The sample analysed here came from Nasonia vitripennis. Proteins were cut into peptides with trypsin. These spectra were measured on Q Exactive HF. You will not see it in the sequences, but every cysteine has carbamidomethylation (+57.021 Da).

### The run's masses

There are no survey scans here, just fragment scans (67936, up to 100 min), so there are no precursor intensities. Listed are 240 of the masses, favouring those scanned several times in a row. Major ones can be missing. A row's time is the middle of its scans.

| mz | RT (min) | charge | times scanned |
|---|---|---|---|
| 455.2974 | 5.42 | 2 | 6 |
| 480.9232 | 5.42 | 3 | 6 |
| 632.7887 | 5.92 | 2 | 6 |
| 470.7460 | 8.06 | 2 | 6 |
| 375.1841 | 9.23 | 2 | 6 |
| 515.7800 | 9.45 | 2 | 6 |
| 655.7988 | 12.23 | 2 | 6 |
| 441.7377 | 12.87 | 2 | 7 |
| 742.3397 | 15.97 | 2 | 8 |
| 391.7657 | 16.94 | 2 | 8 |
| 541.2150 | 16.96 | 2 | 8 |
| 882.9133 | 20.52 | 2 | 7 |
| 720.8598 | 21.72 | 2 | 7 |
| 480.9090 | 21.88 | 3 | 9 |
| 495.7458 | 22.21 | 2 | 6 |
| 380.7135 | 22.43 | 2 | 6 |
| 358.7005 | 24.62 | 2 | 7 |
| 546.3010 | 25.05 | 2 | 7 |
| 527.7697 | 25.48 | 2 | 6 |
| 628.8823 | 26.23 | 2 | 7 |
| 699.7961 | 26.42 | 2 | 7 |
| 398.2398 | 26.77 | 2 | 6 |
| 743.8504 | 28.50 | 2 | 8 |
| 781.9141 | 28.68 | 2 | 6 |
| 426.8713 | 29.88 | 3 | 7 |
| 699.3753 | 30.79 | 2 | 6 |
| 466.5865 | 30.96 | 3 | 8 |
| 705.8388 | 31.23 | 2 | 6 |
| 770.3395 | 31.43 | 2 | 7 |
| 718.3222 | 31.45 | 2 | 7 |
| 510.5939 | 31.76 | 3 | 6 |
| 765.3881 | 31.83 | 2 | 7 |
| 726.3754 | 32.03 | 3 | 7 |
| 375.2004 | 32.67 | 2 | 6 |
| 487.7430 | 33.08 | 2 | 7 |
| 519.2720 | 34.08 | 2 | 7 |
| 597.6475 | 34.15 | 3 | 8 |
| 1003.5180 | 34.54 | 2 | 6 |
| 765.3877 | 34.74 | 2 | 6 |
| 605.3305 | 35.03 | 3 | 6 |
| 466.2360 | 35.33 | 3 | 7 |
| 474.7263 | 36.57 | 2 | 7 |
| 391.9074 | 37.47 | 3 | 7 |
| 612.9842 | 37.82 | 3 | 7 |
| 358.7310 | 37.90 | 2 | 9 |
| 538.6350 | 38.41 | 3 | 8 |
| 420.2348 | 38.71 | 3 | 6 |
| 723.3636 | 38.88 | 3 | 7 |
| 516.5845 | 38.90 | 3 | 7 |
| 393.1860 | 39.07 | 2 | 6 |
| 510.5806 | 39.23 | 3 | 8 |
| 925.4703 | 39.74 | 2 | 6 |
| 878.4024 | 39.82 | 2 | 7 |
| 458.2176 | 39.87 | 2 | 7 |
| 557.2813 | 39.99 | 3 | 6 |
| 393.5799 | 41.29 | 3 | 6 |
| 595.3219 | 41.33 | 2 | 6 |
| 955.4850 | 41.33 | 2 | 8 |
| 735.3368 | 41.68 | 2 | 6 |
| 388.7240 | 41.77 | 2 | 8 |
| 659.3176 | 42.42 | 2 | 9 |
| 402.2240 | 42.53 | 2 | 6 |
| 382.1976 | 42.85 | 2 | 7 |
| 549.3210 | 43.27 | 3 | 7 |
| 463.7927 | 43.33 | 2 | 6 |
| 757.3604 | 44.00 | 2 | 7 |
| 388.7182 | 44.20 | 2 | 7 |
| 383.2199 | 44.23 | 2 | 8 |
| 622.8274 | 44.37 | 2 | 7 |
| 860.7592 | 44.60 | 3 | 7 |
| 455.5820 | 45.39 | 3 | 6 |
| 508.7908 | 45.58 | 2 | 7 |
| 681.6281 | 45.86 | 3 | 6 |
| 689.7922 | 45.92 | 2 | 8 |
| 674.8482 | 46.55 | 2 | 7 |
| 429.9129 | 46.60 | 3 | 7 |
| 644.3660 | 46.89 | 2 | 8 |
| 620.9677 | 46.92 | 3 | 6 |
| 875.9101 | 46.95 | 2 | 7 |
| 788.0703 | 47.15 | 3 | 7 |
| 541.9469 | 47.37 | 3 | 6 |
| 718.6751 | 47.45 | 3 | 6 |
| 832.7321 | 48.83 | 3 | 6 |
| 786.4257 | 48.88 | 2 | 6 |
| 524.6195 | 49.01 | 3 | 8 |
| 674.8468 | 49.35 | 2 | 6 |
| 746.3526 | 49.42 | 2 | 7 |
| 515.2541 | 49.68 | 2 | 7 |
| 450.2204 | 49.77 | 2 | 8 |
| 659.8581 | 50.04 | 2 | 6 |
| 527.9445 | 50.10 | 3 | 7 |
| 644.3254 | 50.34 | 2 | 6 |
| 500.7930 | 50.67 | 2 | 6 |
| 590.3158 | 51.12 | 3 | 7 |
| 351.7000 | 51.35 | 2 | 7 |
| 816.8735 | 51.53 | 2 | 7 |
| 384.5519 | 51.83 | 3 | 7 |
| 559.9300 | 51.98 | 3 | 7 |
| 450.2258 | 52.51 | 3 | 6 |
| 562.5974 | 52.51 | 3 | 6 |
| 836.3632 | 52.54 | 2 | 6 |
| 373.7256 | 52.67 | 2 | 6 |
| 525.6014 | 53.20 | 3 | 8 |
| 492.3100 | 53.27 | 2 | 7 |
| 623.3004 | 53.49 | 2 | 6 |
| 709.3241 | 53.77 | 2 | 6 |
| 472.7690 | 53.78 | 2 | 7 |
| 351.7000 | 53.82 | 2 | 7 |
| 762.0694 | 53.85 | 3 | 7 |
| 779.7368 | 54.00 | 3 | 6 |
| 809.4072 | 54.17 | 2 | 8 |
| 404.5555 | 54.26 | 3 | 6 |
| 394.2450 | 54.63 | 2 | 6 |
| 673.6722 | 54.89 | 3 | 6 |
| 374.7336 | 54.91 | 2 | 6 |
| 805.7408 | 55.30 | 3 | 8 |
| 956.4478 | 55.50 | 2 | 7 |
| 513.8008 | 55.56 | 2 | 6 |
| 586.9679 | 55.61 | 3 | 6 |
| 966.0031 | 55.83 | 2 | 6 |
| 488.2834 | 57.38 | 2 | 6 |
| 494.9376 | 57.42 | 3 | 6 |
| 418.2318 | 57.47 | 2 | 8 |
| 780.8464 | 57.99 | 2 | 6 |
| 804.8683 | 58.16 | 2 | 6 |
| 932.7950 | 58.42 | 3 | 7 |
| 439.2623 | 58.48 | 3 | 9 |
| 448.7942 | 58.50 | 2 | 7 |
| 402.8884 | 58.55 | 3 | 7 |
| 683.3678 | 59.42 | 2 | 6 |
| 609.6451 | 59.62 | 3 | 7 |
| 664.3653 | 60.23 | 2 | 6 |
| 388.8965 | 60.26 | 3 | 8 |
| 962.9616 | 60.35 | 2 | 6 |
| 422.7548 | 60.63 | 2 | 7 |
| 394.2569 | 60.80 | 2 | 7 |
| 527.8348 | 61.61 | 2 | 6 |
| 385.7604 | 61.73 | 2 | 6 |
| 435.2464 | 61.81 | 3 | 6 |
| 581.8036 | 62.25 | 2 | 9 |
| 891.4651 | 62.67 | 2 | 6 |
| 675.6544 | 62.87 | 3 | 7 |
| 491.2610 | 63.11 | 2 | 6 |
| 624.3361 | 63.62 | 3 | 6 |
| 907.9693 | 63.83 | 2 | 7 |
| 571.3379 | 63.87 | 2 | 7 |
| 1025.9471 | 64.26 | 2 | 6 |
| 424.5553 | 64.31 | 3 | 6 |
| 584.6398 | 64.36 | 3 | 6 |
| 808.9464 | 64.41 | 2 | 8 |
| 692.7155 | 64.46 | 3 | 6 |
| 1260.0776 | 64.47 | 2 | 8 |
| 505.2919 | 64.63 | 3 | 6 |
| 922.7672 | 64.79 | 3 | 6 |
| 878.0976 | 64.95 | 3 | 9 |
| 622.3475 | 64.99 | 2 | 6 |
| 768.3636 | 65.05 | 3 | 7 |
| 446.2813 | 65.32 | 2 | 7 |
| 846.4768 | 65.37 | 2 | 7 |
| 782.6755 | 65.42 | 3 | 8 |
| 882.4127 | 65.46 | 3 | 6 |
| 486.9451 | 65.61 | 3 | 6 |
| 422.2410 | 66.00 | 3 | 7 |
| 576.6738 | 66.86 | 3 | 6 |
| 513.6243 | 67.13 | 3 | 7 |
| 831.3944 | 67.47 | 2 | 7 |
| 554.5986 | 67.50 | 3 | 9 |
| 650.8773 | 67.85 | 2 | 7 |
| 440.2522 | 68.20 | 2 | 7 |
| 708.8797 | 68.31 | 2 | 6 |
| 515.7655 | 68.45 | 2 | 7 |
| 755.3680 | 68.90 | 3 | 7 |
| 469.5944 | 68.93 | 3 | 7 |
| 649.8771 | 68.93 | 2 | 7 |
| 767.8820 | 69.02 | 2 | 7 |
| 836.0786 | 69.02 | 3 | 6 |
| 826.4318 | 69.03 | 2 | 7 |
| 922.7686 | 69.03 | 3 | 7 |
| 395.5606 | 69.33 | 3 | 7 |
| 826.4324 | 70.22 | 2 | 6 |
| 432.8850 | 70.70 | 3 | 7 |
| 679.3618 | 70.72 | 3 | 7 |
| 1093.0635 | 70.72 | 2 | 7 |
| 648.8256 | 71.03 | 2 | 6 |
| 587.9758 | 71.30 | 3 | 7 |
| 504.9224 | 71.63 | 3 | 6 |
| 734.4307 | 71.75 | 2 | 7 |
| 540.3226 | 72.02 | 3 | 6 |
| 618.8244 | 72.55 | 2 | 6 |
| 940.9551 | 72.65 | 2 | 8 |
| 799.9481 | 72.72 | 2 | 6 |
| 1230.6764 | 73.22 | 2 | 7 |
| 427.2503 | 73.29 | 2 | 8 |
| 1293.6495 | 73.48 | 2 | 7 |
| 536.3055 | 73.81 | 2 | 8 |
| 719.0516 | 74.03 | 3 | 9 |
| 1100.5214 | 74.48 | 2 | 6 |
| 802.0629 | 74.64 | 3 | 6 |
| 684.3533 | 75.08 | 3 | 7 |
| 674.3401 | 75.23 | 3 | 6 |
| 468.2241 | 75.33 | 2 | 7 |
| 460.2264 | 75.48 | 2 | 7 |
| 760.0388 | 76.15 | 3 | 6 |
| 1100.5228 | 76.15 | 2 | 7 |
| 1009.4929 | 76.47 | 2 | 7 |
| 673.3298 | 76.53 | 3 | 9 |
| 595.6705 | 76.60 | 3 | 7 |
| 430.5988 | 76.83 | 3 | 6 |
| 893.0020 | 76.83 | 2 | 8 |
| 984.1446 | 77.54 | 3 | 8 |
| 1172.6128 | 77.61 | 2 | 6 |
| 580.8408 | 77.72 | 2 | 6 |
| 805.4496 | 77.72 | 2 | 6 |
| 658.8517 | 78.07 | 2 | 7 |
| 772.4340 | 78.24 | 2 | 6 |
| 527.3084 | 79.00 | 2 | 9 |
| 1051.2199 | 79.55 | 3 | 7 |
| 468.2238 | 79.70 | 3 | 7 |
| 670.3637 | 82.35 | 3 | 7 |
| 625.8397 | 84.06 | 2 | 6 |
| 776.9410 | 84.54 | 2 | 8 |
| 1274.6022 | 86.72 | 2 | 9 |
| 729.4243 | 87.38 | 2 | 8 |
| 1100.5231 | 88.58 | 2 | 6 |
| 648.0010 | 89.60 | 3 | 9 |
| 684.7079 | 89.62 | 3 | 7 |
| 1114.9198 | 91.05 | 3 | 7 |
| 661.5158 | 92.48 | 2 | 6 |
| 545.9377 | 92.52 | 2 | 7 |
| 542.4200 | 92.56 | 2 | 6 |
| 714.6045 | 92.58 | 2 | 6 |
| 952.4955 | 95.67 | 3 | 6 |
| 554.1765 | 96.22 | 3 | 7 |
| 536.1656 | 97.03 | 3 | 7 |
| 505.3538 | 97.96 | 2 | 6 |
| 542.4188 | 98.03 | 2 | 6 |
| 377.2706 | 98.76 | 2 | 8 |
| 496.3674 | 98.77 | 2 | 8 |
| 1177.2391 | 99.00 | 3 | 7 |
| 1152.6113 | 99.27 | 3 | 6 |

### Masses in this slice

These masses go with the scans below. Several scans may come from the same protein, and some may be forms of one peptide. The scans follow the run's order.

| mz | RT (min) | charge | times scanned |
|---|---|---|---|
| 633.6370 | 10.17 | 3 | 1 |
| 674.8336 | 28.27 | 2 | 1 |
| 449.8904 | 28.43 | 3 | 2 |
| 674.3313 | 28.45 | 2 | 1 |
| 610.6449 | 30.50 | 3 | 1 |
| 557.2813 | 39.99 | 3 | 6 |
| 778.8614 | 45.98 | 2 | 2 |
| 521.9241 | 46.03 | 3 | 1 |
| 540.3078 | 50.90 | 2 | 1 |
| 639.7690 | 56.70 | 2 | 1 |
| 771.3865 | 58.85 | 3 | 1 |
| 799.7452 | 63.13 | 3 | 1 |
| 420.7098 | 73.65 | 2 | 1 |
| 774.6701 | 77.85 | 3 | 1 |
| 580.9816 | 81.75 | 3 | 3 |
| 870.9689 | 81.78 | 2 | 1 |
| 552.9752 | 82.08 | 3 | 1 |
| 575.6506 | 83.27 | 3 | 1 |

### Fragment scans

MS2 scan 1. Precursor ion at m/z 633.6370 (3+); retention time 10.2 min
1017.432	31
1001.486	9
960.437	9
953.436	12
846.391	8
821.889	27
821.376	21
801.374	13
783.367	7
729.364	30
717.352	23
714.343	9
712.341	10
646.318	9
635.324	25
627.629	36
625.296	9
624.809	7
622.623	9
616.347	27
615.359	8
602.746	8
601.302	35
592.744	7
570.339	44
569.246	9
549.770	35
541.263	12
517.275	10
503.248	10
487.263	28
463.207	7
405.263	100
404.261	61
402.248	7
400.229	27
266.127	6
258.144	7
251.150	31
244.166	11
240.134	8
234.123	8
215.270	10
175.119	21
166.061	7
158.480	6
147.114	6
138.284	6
Annotation: y1 175.119, y4 400.229, y5 487.263, y6 601.302, y7 729.364, y10 1001.486, y11²⁺ 549.770, y17²⁺ 821.376, b2 258.144, b5 503.248, b7 714.343, b8 801.374, y7-NH3 712.341, y11-NH3²⁺ 541.263, b2-H2O 240.134, b8-H2O 783.367, precursor-H2O³⁺ 627.629
Proposed peptide: KETSGPNSPGSQQNSPGAR (near certain, 99%)

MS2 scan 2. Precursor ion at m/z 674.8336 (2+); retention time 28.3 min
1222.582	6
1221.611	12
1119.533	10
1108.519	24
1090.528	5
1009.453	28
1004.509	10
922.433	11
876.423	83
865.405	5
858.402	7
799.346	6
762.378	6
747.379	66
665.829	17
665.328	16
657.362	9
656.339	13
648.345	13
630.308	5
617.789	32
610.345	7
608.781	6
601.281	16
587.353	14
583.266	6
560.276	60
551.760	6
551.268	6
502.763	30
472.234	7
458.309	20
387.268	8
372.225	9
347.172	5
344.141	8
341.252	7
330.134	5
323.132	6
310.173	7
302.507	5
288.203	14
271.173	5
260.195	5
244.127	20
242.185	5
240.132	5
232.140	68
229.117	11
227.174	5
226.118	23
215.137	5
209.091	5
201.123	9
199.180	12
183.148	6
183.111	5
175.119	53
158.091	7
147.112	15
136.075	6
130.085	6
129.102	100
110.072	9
Annotation: y1 175.119, y2 288.203, y3 387.268, y4 458.309, y5 587.353, y6 747.379, y7 876.423, y8 1004.509, y8²⁺ 502.763, y9 1119.533, y9²⁺ 560.276, y10²⁺ 617.789, b2 229.117, b3 344.141, b4 472.234, b5 601.281, y1-NH3 158.091, y2-NH3 271.173, y9-H2O²⁺ 551.268, y9-NH3²⁺ 551.760, y10-H2O²⁺ 608.781, b5-H2O 583.266, a2 201.123, precursor-H2O²⁺ 665.328, int DK 244.127, precursor-H2O²⁺ 13C 665.829
Proposed peptide: LDDKECEAVIR at M+1 (near certain, 99%)

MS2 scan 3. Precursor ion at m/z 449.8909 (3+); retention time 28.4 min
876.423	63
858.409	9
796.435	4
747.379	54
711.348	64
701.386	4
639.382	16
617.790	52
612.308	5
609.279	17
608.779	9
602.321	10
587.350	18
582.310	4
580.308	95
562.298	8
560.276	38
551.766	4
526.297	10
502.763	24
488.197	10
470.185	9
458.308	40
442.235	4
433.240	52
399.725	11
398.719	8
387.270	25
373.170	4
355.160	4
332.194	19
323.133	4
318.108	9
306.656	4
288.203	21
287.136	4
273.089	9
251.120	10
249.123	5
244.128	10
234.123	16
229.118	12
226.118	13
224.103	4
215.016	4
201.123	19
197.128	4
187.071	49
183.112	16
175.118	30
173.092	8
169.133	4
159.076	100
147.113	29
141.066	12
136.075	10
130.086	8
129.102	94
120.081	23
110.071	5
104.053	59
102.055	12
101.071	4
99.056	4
Annotation: y1 175.118, y2 288.203, y3 387.270, y4 458.308, y5 587.350, y6 747.379, y7 876.423, y8²⁺ 502.763, y9²⁺ 560.276, y10²⁺ 617.790, b2 229.118, y7-H2O 858.409, y9-NH3²⁺ 551.766, y10-H2O²⁺ 608.779, y10-NH3²⁺ 609.279, a2 201.123, int DKE-H2O 355.160, int DKE 373.170, int DDKE 488.197, immonium E 102.055
Proposed peptide: LDDKECEAVIR (near certain, 99%)

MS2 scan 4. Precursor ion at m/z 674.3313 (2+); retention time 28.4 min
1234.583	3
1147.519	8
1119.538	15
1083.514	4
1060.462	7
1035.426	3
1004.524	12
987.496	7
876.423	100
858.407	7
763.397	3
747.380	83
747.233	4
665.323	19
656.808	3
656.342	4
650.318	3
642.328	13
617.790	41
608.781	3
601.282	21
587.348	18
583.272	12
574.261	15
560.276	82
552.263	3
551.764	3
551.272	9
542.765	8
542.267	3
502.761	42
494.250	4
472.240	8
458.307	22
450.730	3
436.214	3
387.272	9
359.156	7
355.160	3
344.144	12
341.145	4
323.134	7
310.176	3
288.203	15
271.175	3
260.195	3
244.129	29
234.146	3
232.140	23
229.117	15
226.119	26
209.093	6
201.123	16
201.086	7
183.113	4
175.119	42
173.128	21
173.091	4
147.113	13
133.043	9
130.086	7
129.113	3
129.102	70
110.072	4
The same neutral mass as scan 3, at another charge and at about the same time. The peaks in common include that scan's y3, y4, y5, y6, y7, y8²⁺, y9²⁺ and y10²⁺.
Annotation: y1 175.119, y2 288.203, y3 387.272, y4 458.307, y5 587.348, y6 747.380, y7 876.423, y8 1004.524, y8²⁺ 502.761, y9 1119.538, y9²⁺ 560.276, y10 1234.583, y10²⁺ 617.790, b2 229.117, b3 344.144, b4 472.240, b5 601.282, b9 1060.462, y2-NH3 271.175, y7-H2O 858.407, y8-NH3 987.496, y8-NH3²⁺ 494.250, y9-H2O²⁺ 551.272, y9-NH3²⁺ 551.764, y10-H2O²⁺ 608.781, b5-H2O 583.272, a2 201.123, precursor-H2O²⁺ 665.323, int EA-CO 173.091, int EA 201.086, int DK 244.129, int DDK 359.156, immonium R 129.113, immonium C(cam) 133.043, y9-NH3²⁺ 13C 552.263
Proposed peptide: LDDKECEAVIR (near certain, 99%)

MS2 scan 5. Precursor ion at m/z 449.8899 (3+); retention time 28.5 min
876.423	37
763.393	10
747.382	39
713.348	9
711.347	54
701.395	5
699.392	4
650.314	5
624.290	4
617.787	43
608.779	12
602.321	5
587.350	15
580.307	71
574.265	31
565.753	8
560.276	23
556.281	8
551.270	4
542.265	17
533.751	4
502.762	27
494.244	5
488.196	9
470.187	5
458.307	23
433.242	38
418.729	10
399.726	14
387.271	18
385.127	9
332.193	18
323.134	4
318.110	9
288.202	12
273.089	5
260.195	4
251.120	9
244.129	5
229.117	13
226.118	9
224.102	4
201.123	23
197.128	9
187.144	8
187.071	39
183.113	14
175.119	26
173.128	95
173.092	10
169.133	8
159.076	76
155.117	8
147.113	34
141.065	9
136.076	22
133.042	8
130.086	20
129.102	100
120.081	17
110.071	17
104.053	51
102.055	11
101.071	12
The same neutral mass as scan 4, at another charge and at about the same time. The peaks in common include scan 4's y3, y4, y5, y6, y7, y8²⁺, y9²⁺ and y10²⁺.
Annotation: y1 175.119, y2 288.202, y3 387.271, y4 458.307, y5 587.350, y6 747.382, y7 876.423, y8²⁺ 502.762, y9²⁺ 560.276, y10²⁺ 617.787, b2 229.117, y8-NH3²⁺ 494.244, y9-H2O²⁺ 551.270, y10-H2O²⁺ 608.779, a2 201.123, int DDKE 488.196, immonium E 102.055, immonium C(cam) 133.042
Proposed peptide: LDDKECEAVIR (near certain, 99%)

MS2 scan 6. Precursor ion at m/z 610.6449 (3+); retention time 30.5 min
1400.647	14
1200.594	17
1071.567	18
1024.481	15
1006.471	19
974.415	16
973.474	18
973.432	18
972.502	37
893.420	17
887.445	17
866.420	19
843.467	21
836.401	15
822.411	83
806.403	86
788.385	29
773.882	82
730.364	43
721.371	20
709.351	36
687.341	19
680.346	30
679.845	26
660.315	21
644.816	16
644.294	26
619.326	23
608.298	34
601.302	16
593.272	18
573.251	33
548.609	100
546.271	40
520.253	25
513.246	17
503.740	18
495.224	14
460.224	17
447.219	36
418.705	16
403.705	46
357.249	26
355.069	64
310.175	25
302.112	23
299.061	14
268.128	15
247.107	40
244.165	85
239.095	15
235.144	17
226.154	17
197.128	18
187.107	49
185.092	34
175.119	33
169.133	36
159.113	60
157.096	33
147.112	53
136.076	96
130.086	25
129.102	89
Annotation: y1 147.112, y2 244.165, y3 357.249, y7 843.467, y8 972.502, y9 1071.567, y10 1200.594, y12²⁺ 679.845, y13²⁺ 730.364, y14²⁺ 773.882, y15²⁺ 822.411, y15³⁺ 548.609, b2 187.107, y1-H2O 129.102, y1-NH3 130.086, y2-H2O 226.154, y13-H2O²⁺ 721.371, a2 159.113, int PSTSAE 573.251, y12²⁺ 13C 680.346
Proposed peptide: VSPSTSAEVEENKDLPK (near certain, 99%)
Probable second peptide in the scan: IGYHHIDTSPVYGNEK/3 at m/z 610.63, with y4 447.219, y6 709.351, y7 806.403, b7 836.401, b9 1024.481

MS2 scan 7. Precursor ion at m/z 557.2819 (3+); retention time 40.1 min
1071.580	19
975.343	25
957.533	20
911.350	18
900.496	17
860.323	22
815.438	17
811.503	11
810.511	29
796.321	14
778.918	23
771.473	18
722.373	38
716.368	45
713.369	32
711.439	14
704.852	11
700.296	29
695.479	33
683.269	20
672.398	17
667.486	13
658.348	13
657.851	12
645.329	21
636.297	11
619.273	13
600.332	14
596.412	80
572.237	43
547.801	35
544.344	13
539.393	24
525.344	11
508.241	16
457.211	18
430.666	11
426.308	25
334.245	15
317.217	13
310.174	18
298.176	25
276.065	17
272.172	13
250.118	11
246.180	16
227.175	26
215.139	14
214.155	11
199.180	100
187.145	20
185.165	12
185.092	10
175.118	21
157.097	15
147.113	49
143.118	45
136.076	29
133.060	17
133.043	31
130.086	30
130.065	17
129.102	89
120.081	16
Annotation: none
Proposed peptide: unidentified
Some peaks fit a peptide that may have been co-isolated: LLEDKNGEVQNLAVK/3 at m/z 557.31, with y1 147.113, b2 227.175, y2 246.180, y3 317.217, y5 544.344, y7 771.473, y9 957.533, y10 1071.580

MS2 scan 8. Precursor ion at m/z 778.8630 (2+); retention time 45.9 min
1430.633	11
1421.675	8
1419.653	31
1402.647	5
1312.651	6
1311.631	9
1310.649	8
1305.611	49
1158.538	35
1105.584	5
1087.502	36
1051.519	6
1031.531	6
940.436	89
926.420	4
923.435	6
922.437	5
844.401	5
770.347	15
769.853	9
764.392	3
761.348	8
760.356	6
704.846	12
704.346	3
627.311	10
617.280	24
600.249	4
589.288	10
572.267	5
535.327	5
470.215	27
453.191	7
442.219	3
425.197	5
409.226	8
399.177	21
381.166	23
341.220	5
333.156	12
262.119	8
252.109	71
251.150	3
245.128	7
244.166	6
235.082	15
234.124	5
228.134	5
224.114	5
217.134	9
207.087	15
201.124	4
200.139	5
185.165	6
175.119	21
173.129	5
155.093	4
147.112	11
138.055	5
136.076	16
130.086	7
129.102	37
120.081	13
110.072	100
Annotation: y1 175.119, y5 627.311, y8 940.436, y9 1087.502, y10 1158.538, y11 1305.611, y12 1419.653, b2 252.109, b3 399.177, b4 470.215, b5 617.280, b2-NH3 235.082, b3-H2O 381.166, b4-NH3 453.191, b5-NH3 600.249, a2 224.114, a4 442.219, a5 589.288, precursor-H2O²⁺ 769.853, precursor-NH3²⁺ 770.347, int FP-CO 217.134, int NF-CO 234.124, int FP 245.128, int NF 262.119, int NFA 333.156, immonium H 110.072, immonium F 120.081, immonium Y 136.076
Proposed peptide: HNFAFPSEYTTSR (near certain, 99%)

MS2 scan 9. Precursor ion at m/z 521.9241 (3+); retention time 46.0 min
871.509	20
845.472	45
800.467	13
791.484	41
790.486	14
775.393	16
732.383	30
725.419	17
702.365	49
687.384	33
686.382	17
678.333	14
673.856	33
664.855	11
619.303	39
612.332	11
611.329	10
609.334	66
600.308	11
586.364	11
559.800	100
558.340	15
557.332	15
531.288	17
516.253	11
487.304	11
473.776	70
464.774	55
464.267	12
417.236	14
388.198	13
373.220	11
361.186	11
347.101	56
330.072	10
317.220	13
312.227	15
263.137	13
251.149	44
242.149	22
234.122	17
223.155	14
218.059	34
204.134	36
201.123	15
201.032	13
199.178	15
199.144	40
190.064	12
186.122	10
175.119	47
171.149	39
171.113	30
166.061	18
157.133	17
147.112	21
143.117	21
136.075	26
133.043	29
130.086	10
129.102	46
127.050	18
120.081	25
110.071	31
Annotation: y1 175.119, y6²⁺ 417.236, y7²⁺ 473.776, y8²⁺ 531.288, y9²⁺ 559.800, y10²⁺ 609.334, y11²⁺ 673.856, y12²⁺ 702.365, b2 218.059, b3 347.101, y7-H2O²⁺ 464.774, y11-H2O²⁺ 664.855, a1 133.043, a2 190.064, immonium Y 136.075
Proposed peptide: CGEVGDIYIPR[+14.0157]DR (toss-up, 45%); else CGEVGDIYIPRD[+14.0157]R (toss-up, 40%)

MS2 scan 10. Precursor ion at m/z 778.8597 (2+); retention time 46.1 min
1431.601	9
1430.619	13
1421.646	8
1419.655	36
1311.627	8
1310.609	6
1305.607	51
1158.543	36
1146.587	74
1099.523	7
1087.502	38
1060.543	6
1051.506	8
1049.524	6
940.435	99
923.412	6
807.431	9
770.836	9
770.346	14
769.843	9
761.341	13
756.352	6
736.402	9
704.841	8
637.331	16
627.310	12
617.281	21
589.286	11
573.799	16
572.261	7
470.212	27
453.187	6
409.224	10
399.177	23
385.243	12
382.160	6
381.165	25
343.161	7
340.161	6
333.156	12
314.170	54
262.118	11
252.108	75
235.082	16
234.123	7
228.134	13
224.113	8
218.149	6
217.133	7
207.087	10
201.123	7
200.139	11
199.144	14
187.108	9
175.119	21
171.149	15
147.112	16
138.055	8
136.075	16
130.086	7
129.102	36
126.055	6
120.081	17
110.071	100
Same precursor as scan 8 and at about the same time. Shared peaks include scan 8's b5, y1, y5, y8, y9, y10, y11 and y12.
Annotation: y1 175.119, y5 627.310, y6 756.352, y8 940.435, y9 1087.502, y10 1158.543, y11 1305.607, y12 1419.655, b2 252.108, b3 399.177, b4 470.212, b5 617.281, y8-NH3 923.412, b2-NH3 235.082, b3-H2O 381.165, b4-NH3 453.187, a2 224.113, a5 589.286, precursor-NH3²⁺ 770.346, int NF-CO 234.123, int NF 262.118, int NFA 333.156, immonium H 110.071, immonium F 120.081, immonium Y 136.075
Proposed peptide: HNFAFPSEYTTSR (near certain, 99%)

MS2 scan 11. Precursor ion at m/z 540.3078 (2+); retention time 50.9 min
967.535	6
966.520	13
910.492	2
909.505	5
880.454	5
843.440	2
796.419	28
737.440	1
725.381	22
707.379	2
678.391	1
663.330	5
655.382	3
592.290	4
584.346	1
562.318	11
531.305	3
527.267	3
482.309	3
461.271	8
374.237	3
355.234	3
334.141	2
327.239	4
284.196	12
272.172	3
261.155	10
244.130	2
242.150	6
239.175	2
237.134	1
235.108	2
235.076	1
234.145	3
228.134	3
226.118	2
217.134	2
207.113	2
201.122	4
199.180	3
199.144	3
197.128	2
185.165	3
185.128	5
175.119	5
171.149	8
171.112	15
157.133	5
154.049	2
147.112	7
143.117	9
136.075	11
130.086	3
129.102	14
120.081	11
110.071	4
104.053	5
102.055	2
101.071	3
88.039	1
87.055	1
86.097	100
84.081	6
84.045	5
Annotation: y1 147.112, y2 261.155, y3 374.237, y4 461.271, y5 562.318, y6 725.381, y7 796.419, y8 909.505, y9 966.520, b2 171.112, b3 284.196, b4 355.234, y1-H2O 129.102, y1-NH3 130.086, y2-NH3 244.130, a2 143.117, a4 327.239, precursor-H2O²⁺ 531.305, int LA-CO 157.133, int LA 185.128, int SL 201.122, int AY-CO 207.113, int LN 228.134, int AY 235.108, int GLA 242.150, immonium K-NH3 84.081, immonium L/I 86.097, immonium N 87.055, immonium Y 136.075
Proposed peptide: LGLAYTSLNK (near certain, 99%)

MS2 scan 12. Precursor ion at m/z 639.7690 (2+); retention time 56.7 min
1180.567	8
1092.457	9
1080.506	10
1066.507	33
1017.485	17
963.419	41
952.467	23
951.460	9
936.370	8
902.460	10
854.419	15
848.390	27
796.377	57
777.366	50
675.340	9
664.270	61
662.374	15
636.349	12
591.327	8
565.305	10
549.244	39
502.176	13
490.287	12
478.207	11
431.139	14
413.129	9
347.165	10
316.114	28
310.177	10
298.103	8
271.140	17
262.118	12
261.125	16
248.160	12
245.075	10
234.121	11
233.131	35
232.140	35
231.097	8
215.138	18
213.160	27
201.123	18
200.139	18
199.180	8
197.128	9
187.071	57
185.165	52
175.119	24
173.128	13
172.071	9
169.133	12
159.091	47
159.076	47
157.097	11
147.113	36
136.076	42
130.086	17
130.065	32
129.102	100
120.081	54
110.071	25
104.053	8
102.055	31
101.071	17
Annotation: y1 175.119, y2 232.140, y3 347.165, y4 478.207, y5 549.244, y6 664.270, y8 848.390, y9 963.419, y10 1092.457, b2 187.071, b3 316.114, b4 431.139, b5 502.176, b3-H2O 298.103, b4-H2O 413.129, a2 159.076, immonium E 102.055, immonium M 104.053
Proposed peptide: DAEDALDAMDGR (near certain, 99%)

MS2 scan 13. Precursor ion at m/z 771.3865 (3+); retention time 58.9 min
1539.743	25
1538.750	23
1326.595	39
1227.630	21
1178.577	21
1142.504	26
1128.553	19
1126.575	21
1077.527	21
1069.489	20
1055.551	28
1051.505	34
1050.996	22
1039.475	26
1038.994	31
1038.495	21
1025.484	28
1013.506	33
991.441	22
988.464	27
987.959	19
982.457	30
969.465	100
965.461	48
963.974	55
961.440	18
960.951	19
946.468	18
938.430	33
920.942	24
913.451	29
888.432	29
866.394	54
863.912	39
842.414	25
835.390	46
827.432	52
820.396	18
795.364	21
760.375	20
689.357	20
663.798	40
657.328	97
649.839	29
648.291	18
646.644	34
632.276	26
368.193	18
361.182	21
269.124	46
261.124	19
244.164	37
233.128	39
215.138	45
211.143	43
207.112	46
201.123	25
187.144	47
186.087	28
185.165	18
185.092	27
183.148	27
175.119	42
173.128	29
Annotation: y1 175.119, y7 835.390, y8 982.457, y13 1538.750, y14²⁺ 820.396, y15²⁺ 863.912, y16²⁺ 913.451, y17²⁺ 963.974, y18²⁺ 1013.506, b2 186.087, b18²⁺ 969.465, b3-H2O 269.124, b4-H2O 368.193, b13-NH3²⁺ 657.328, b18-NH3²⁺ 960.951, b19-NH3²⁺ 1025.484, y13 13C 1539.743
Proposed peptide: NATVTVSTPTETKFPFESEAR (near certain, 99%)

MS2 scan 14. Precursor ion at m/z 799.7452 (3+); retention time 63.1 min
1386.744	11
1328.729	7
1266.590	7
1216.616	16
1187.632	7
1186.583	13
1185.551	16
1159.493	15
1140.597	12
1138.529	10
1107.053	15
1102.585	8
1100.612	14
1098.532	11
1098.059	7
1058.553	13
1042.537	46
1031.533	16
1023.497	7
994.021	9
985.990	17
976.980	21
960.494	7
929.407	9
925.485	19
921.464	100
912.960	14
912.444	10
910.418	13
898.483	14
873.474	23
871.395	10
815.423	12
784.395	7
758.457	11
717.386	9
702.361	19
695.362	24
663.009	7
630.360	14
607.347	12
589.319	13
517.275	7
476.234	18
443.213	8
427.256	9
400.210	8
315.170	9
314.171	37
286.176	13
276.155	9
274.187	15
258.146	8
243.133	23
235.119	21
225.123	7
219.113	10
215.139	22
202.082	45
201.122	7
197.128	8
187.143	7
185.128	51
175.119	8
Annotation: y2 276.155, y4 476.234, y5 589.319, y6 717.386, y9 1058.553, y12 1386.744, y14²⁺ 815.423, y16²⁺ 921.464, y17²⁺ 985.990, y18²⁺ 1042.537, y19²⁺ 1107.053, b2 185.128, b3 314.171, b4 427.256, b14²⁺ 784.395, y2-H2O 258.146, y16-H2O²⁺ 912.444, y16-NH3²⁺ 912.960, y17-H2O²⁺ 976.980, y19-H2O²⁺ 1098.059, y19-NH3²⁺ 1098.532, a3 286.176, int SL 201.122, int LE-CO 215.139, int LE-H2O 225.123, int LE 243.133, int IAEE 443.213
Proposed peptide: ALELEPDNESLKNNLQIAEEK (near certain, 99%)

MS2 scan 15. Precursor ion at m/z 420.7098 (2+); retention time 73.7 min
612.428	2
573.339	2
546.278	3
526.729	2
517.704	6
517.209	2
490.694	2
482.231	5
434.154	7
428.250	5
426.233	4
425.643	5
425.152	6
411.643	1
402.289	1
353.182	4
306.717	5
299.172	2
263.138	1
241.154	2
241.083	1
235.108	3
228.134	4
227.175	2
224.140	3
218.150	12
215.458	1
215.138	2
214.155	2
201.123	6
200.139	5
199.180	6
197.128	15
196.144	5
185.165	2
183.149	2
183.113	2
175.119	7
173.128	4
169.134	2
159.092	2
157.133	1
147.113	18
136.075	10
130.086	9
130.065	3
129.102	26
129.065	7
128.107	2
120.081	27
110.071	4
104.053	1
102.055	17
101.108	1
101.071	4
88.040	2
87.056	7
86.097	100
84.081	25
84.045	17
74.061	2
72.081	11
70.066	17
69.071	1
Annotation: none
Proposed peptide: no peptide assigned

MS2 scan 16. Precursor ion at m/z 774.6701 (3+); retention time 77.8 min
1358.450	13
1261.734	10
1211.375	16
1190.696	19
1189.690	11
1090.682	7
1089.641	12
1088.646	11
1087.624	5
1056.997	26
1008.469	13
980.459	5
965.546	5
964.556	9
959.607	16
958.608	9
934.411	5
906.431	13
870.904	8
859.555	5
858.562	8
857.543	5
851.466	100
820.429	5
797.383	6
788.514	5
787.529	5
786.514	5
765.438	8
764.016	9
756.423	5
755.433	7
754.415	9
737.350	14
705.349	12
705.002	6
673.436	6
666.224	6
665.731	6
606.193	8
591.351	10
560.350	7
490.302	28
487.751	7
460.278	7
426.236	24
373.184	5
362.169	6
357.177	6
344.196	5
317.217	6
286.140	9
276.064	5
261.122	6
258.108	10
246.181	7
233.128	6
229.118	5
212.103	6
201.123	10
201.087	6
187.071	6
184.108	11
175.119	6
Annotation: y2 246.181, y4 490.302, y5 591.351, y6 754.415, y7 851.466, y7²⁺ 426.236, y8 964.556, b2 276.064, b5 666.224, b10 1211.375, b10²⁺ 606.193, b11 1358.450, int PFV 344.196, int PYT 362.169
Proposed peptide: DCM[+15.9949]DKEDEDGFIPYTPFVK (near certain, 99%)

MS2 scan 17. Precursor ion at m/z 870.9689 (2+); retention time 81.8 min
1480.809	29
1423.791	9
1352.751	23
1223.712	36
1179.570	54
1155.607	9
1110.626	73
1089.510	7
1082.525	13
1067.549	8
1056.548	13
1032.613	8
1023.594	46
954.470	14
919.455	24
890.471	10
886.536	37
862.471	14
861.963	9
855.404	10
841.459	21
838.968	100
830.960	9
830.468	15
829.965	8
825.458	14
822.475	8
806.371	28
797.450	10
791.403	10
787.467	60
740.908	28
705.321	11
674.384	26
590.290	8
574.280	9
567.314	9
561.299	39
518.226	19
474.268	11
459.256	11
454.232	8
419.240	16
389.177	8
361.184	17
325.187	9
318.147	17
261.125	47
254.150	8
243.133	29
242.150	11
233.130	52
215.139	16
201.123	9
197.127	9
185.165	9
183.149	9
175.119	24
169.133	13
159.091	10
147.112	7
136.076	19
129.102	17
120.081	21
Annotation: y1 175.119, y3 361.184, y4 474.268, y5 561.299, y6 674.384, y7 787.467, y8 886.536, y9 1023.594, y10 1110.626, y11 1223.712, y12 1352.751, y13 1423.791, y14 1480.809, y14²⁺ 740.908, y15²⁺ 797.450, b2 261.125, b3 318.147, b5 518.226, b8 855.404, b9 954.470, b10 1067.549, b2-CH4SO 197.127, b3-CH4SO 254.150, b4-CH4SO 325.187, b5-CH4SO 454.232, b6-CH4SO 567.314, b8-CH4SO 791.403, b9-CH4SO 890.471, a2 233.130, precursor-CH4SO²⁺ 838.968, precursor-H2O²⁺ 861.963, int LS 201.123, int EL-CO 215.139, int LGA 242.150, int EL 243.133, precursor-H2O²⁺ 13C 862.471
Proposed peptide: M[+15.9949]LGAELSHVLLSLGER (near certain, 99%)

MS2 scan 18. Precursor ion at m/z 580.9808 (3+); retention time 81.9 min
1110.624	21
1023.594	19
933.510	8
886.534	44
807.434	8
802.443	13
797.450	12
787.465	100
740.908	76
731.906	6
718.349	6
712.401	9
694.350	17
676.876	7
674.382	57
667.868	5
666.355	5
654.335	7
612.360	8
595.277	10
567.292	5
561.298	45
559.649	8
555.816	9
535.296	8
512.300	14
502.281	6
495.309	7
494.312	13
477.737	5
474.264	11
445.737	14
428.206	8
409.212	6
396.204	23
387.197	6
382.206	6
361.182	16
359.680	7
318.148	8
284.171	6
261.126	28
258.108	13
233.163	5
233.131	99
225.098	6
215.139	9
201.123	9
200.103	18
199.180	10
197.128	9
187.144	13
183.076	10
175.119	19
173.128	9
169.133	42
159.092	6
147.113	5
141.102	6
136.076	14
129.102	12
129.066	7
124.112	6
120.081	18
Same neutral mass as scan 17, in a different charge state and at about the same time. Recurring here: scan 17's y5, y6, y7, y8, y9, y10, y14²⁺ and y15²⁺.
Annotation: y1 175.119, y3 361.182, y4 474.264, y5 561.298, y6 674.382, y7 787.465, y8 886.534, y9 1023.594, y9²⁺ 512.300, y10 1110.624, y10²⁺ 555.816, y11²⁺ 612.360, y12²⁺ 676.876, y13²⁺ 712.401, y14²⁺ 740.908, y15²⁺ 797.450, b2 261.126, b3 318.148, b7 718.349, b8²⁺ 428.206, b9²⁺ 477.737, y12-H2O²⁺ 667.868, y14-H2O²⁺ 731.906, b2-CH4SO 197.128, a2 233.131, precursor-CH4SO³⁺ 559.649, int GA 129.066, int LS-CO 173.128, int LS 201.123, int SH 225.098, int GAE 258.108
Proposed peptide: M[+15.9949]LGAELSHVLLSLGER (near certain, 99%)

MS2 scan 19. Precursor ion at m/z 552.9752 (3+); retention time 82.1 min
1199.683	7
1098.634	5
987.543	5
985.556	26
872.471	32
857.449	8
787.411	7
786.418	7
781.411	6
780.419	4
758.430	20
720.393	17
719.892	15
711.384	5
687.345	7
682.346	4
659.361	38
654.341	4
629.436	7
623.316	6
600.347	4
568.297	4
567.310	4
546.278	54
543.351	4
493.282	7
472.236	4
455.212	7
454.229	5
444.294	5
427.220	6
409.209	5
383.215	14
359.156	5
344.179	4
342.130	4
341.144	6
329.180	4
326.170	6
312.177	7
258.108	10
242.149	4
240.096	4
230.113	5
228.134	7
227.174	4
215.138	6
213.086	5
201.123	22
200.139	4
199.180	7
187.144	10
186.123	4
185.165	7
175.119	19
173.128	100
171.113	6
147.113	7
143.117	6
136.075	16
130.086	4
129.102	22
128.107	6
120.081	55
Annotation: y1 175.119, y2 312.177, y3 383.215, y4 546.278, y5 659.361, y6 758.430, y7 872.471, y8 985.556, y8²⁺ 493.282, y9 1098.634, y10 1199.683, y10²⁺ 600.347, b2 201.123, b3 329.180, y12-H2O²⁺ 719.892, b6-H2O 654.341, a2 173.128, int TI-CO 187.144, int IL-CO 199.180, int LN-CO 200.139, int TI 215.138, int IL 227.174, int LN 228.134, int QE-CO 230.113, int QE-H2O 240.096, int IQ 242.149, int QE 258.108, int ETI-H2O 326.170, int QET-H2O 341.144, int ETI 344.179, int QET 359.156, int IQET 472.236, immonium Y 136.075, y12-H2O²⁺ 13C 720.393
Proposed peptide: SIQETILNVIYAHR (near certain, 99%)

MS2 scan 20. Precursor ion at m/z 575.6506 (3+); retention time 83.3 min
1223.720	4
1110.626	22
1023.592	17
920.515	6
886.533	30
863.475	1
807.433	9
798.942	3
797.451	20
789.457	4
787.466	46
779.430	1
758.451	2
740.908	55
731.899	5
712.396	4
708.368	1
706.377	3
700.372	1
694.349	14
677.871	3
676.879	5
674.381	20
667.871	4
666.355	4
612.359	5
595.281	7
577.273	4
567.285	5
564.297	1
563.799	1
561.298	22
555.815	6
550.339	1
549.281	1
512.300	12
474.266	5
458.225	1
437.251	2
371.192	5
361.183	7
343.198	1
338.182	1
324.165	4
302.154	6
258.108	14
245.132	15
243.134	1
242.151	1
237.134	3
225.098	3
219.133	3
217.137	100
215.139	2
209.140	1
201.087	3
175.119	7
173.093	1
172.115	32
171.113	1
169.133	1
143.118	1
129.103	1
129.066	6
Relative to scan 18, this peptide measures about 15.99 Da lighter. Recurring here: scan 18's y9²⁺, y10, y10²⁺, y11²⁺, y12²⁺, y13²⁺, y14²⁺ and y15²⁺. Shifted by that mass: scan 18's b2 to 245.132, b3 to 302.154.
Annotation: y1 175.119, y3 361.183, y4 474.266, y5 561.298, y6 674.381, y7 787.466, y8 886.533, y9 1023.592, y9²⁺ 512.300, y10 1110.626, y10²⁺ 555.815, y11 1223.720, y11²⁺ 612.359, y12²⁺ 676.879, y13²⁺ 712.396, y14²⁺ 740.908, y15²⁺ 797.451, b2 245.132, b3 302.154, y12-H2O²⁺ 667.871, y14-H2O²⁺ 731.899, a2 217.137, int GA 129.066, int LG-CO 143.118, int LG 171.113, int AE-CO 173.093, int AE 201.087, int HV-CO 209.140, int EL-CO 215.139, int SH 225.098, int HV 237.134, int LGA 242.151, int EL 243.134, int GAE 258.108, int SHV 324.165, int LSH 338.182, int LGAE 371.192, int LSHV 437.251
Proposed peptide: MLGAELSHVLLSLGER (near certain, 99%)

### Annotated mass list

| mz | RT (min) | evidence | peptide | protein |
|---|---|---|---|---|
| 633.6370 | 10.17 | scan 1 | KETSGPNSPGSQQNSPGAR | Protein kinase domain-containing protein (A0A7M7PYW8) |
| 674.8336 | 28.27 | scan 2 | LDDKECEAVIR at M+1 | Myosin light chain alkali (A0A7M7HFB4) |
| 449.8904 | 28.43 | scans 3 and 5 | LDDKECEAVIR | Myosin light chain alkali (A0A7M7HFB4) |
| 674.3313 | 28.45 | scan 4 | LDDKECEAVIR | Myosin light chain alkali (A0A7M7HFB4) |
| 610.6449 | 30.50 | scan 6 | VSPSTSAEVEENKDLPK | Protein kinase domain-containing protein (A0A7M7PYW8) |
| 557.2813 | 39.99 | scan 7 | unknown | - |
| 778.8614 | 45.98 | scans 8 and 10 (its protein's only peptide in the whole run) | HNFAFPSEYTTSR | Signal peptidase complex subunit 3 (A0A7M7QCD7) (rests on one peptide) |
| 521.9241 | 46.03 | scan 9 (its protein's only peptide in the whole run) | CGEVGDIYIPR[+14.0157]DR (site uncertain) | Serine/arginine-rich splicing factor 2 (A0A7M7PZR9) (rests on one peptide) |
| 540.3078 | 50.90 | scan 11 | LGLAYTSLNK | SGTA homodimerisation domain-containing protein (A0A7M7R4I9) |
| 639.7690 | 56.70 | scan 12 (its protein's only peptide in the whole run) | DAEDALDAMDGR | Serine/arginine-rich splicing factor 2 (A0A7M7PZR9) (rests on one peptide) |
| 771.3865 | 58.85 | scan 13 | NATVTVSTPTETKFPFESEAR | Protein kinase domain-containing protein (A0A7M7PYW8) |
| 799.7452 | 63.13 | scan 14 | ALELEPDNESLKNNLQIAEEK | SGTA homodimerisation domain-containing protein (A0A7M7R4I9) |
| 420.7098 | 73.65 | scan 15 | unknown | - |
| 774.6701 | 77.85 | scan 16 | DCM[+15.9949]DKEDEDGFIPYTPFVK | Myosin light chain alkali (A0A7M7HFB4) |
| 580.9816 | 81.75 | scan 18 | M[+15.9949]LGAELSHVLLSLGER | Myosin light chain alkali (A0A7M7HFB4) |
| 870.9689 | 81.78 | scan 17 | M[+15.9949]LGAELSHVLLSLGER | Myosin light chain alkali (A0A7M7HFB4) |
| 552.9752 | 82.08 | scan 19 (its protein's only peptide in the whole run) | SIQETILNVIYAHR | Protein deacetylase HDAC6 (A0A7M7QFI6) (rests on one peptide) |
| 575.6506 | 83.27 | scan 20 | MLGAELSHVLLSLGER | Myosin light chain alkali (A0A7M7HFB4) |

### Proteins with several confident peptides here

- Scans 1, 6 and 13: 3 peptides of Protein kinase domain-containing protein (A0A7M7PYW8). These scans cover residues 551-567, 780-800 and 1187-1205 of its 2669 residues.
- Scans 2, 3, 4, 5, 16, 17, 18 and 20: 3 peptides of Myosin light chain alkali (A0A7M7HFB4). These scans cover residues 101-146 of its 150 residues.
- Scans 9 and 12: 2 peptides of Serine/arginine-rich splicing factor 2 (A0A7M7PZR9). These scans cover residues 37-49 and 67-78 of its 175 residues.
- Scans 11 and 14: 2 peptides of SGTA homodimerisation domain-containing protein (A0A7M7R4I9). These scans cover residues 153-162 and 173-193 of its 297 residues.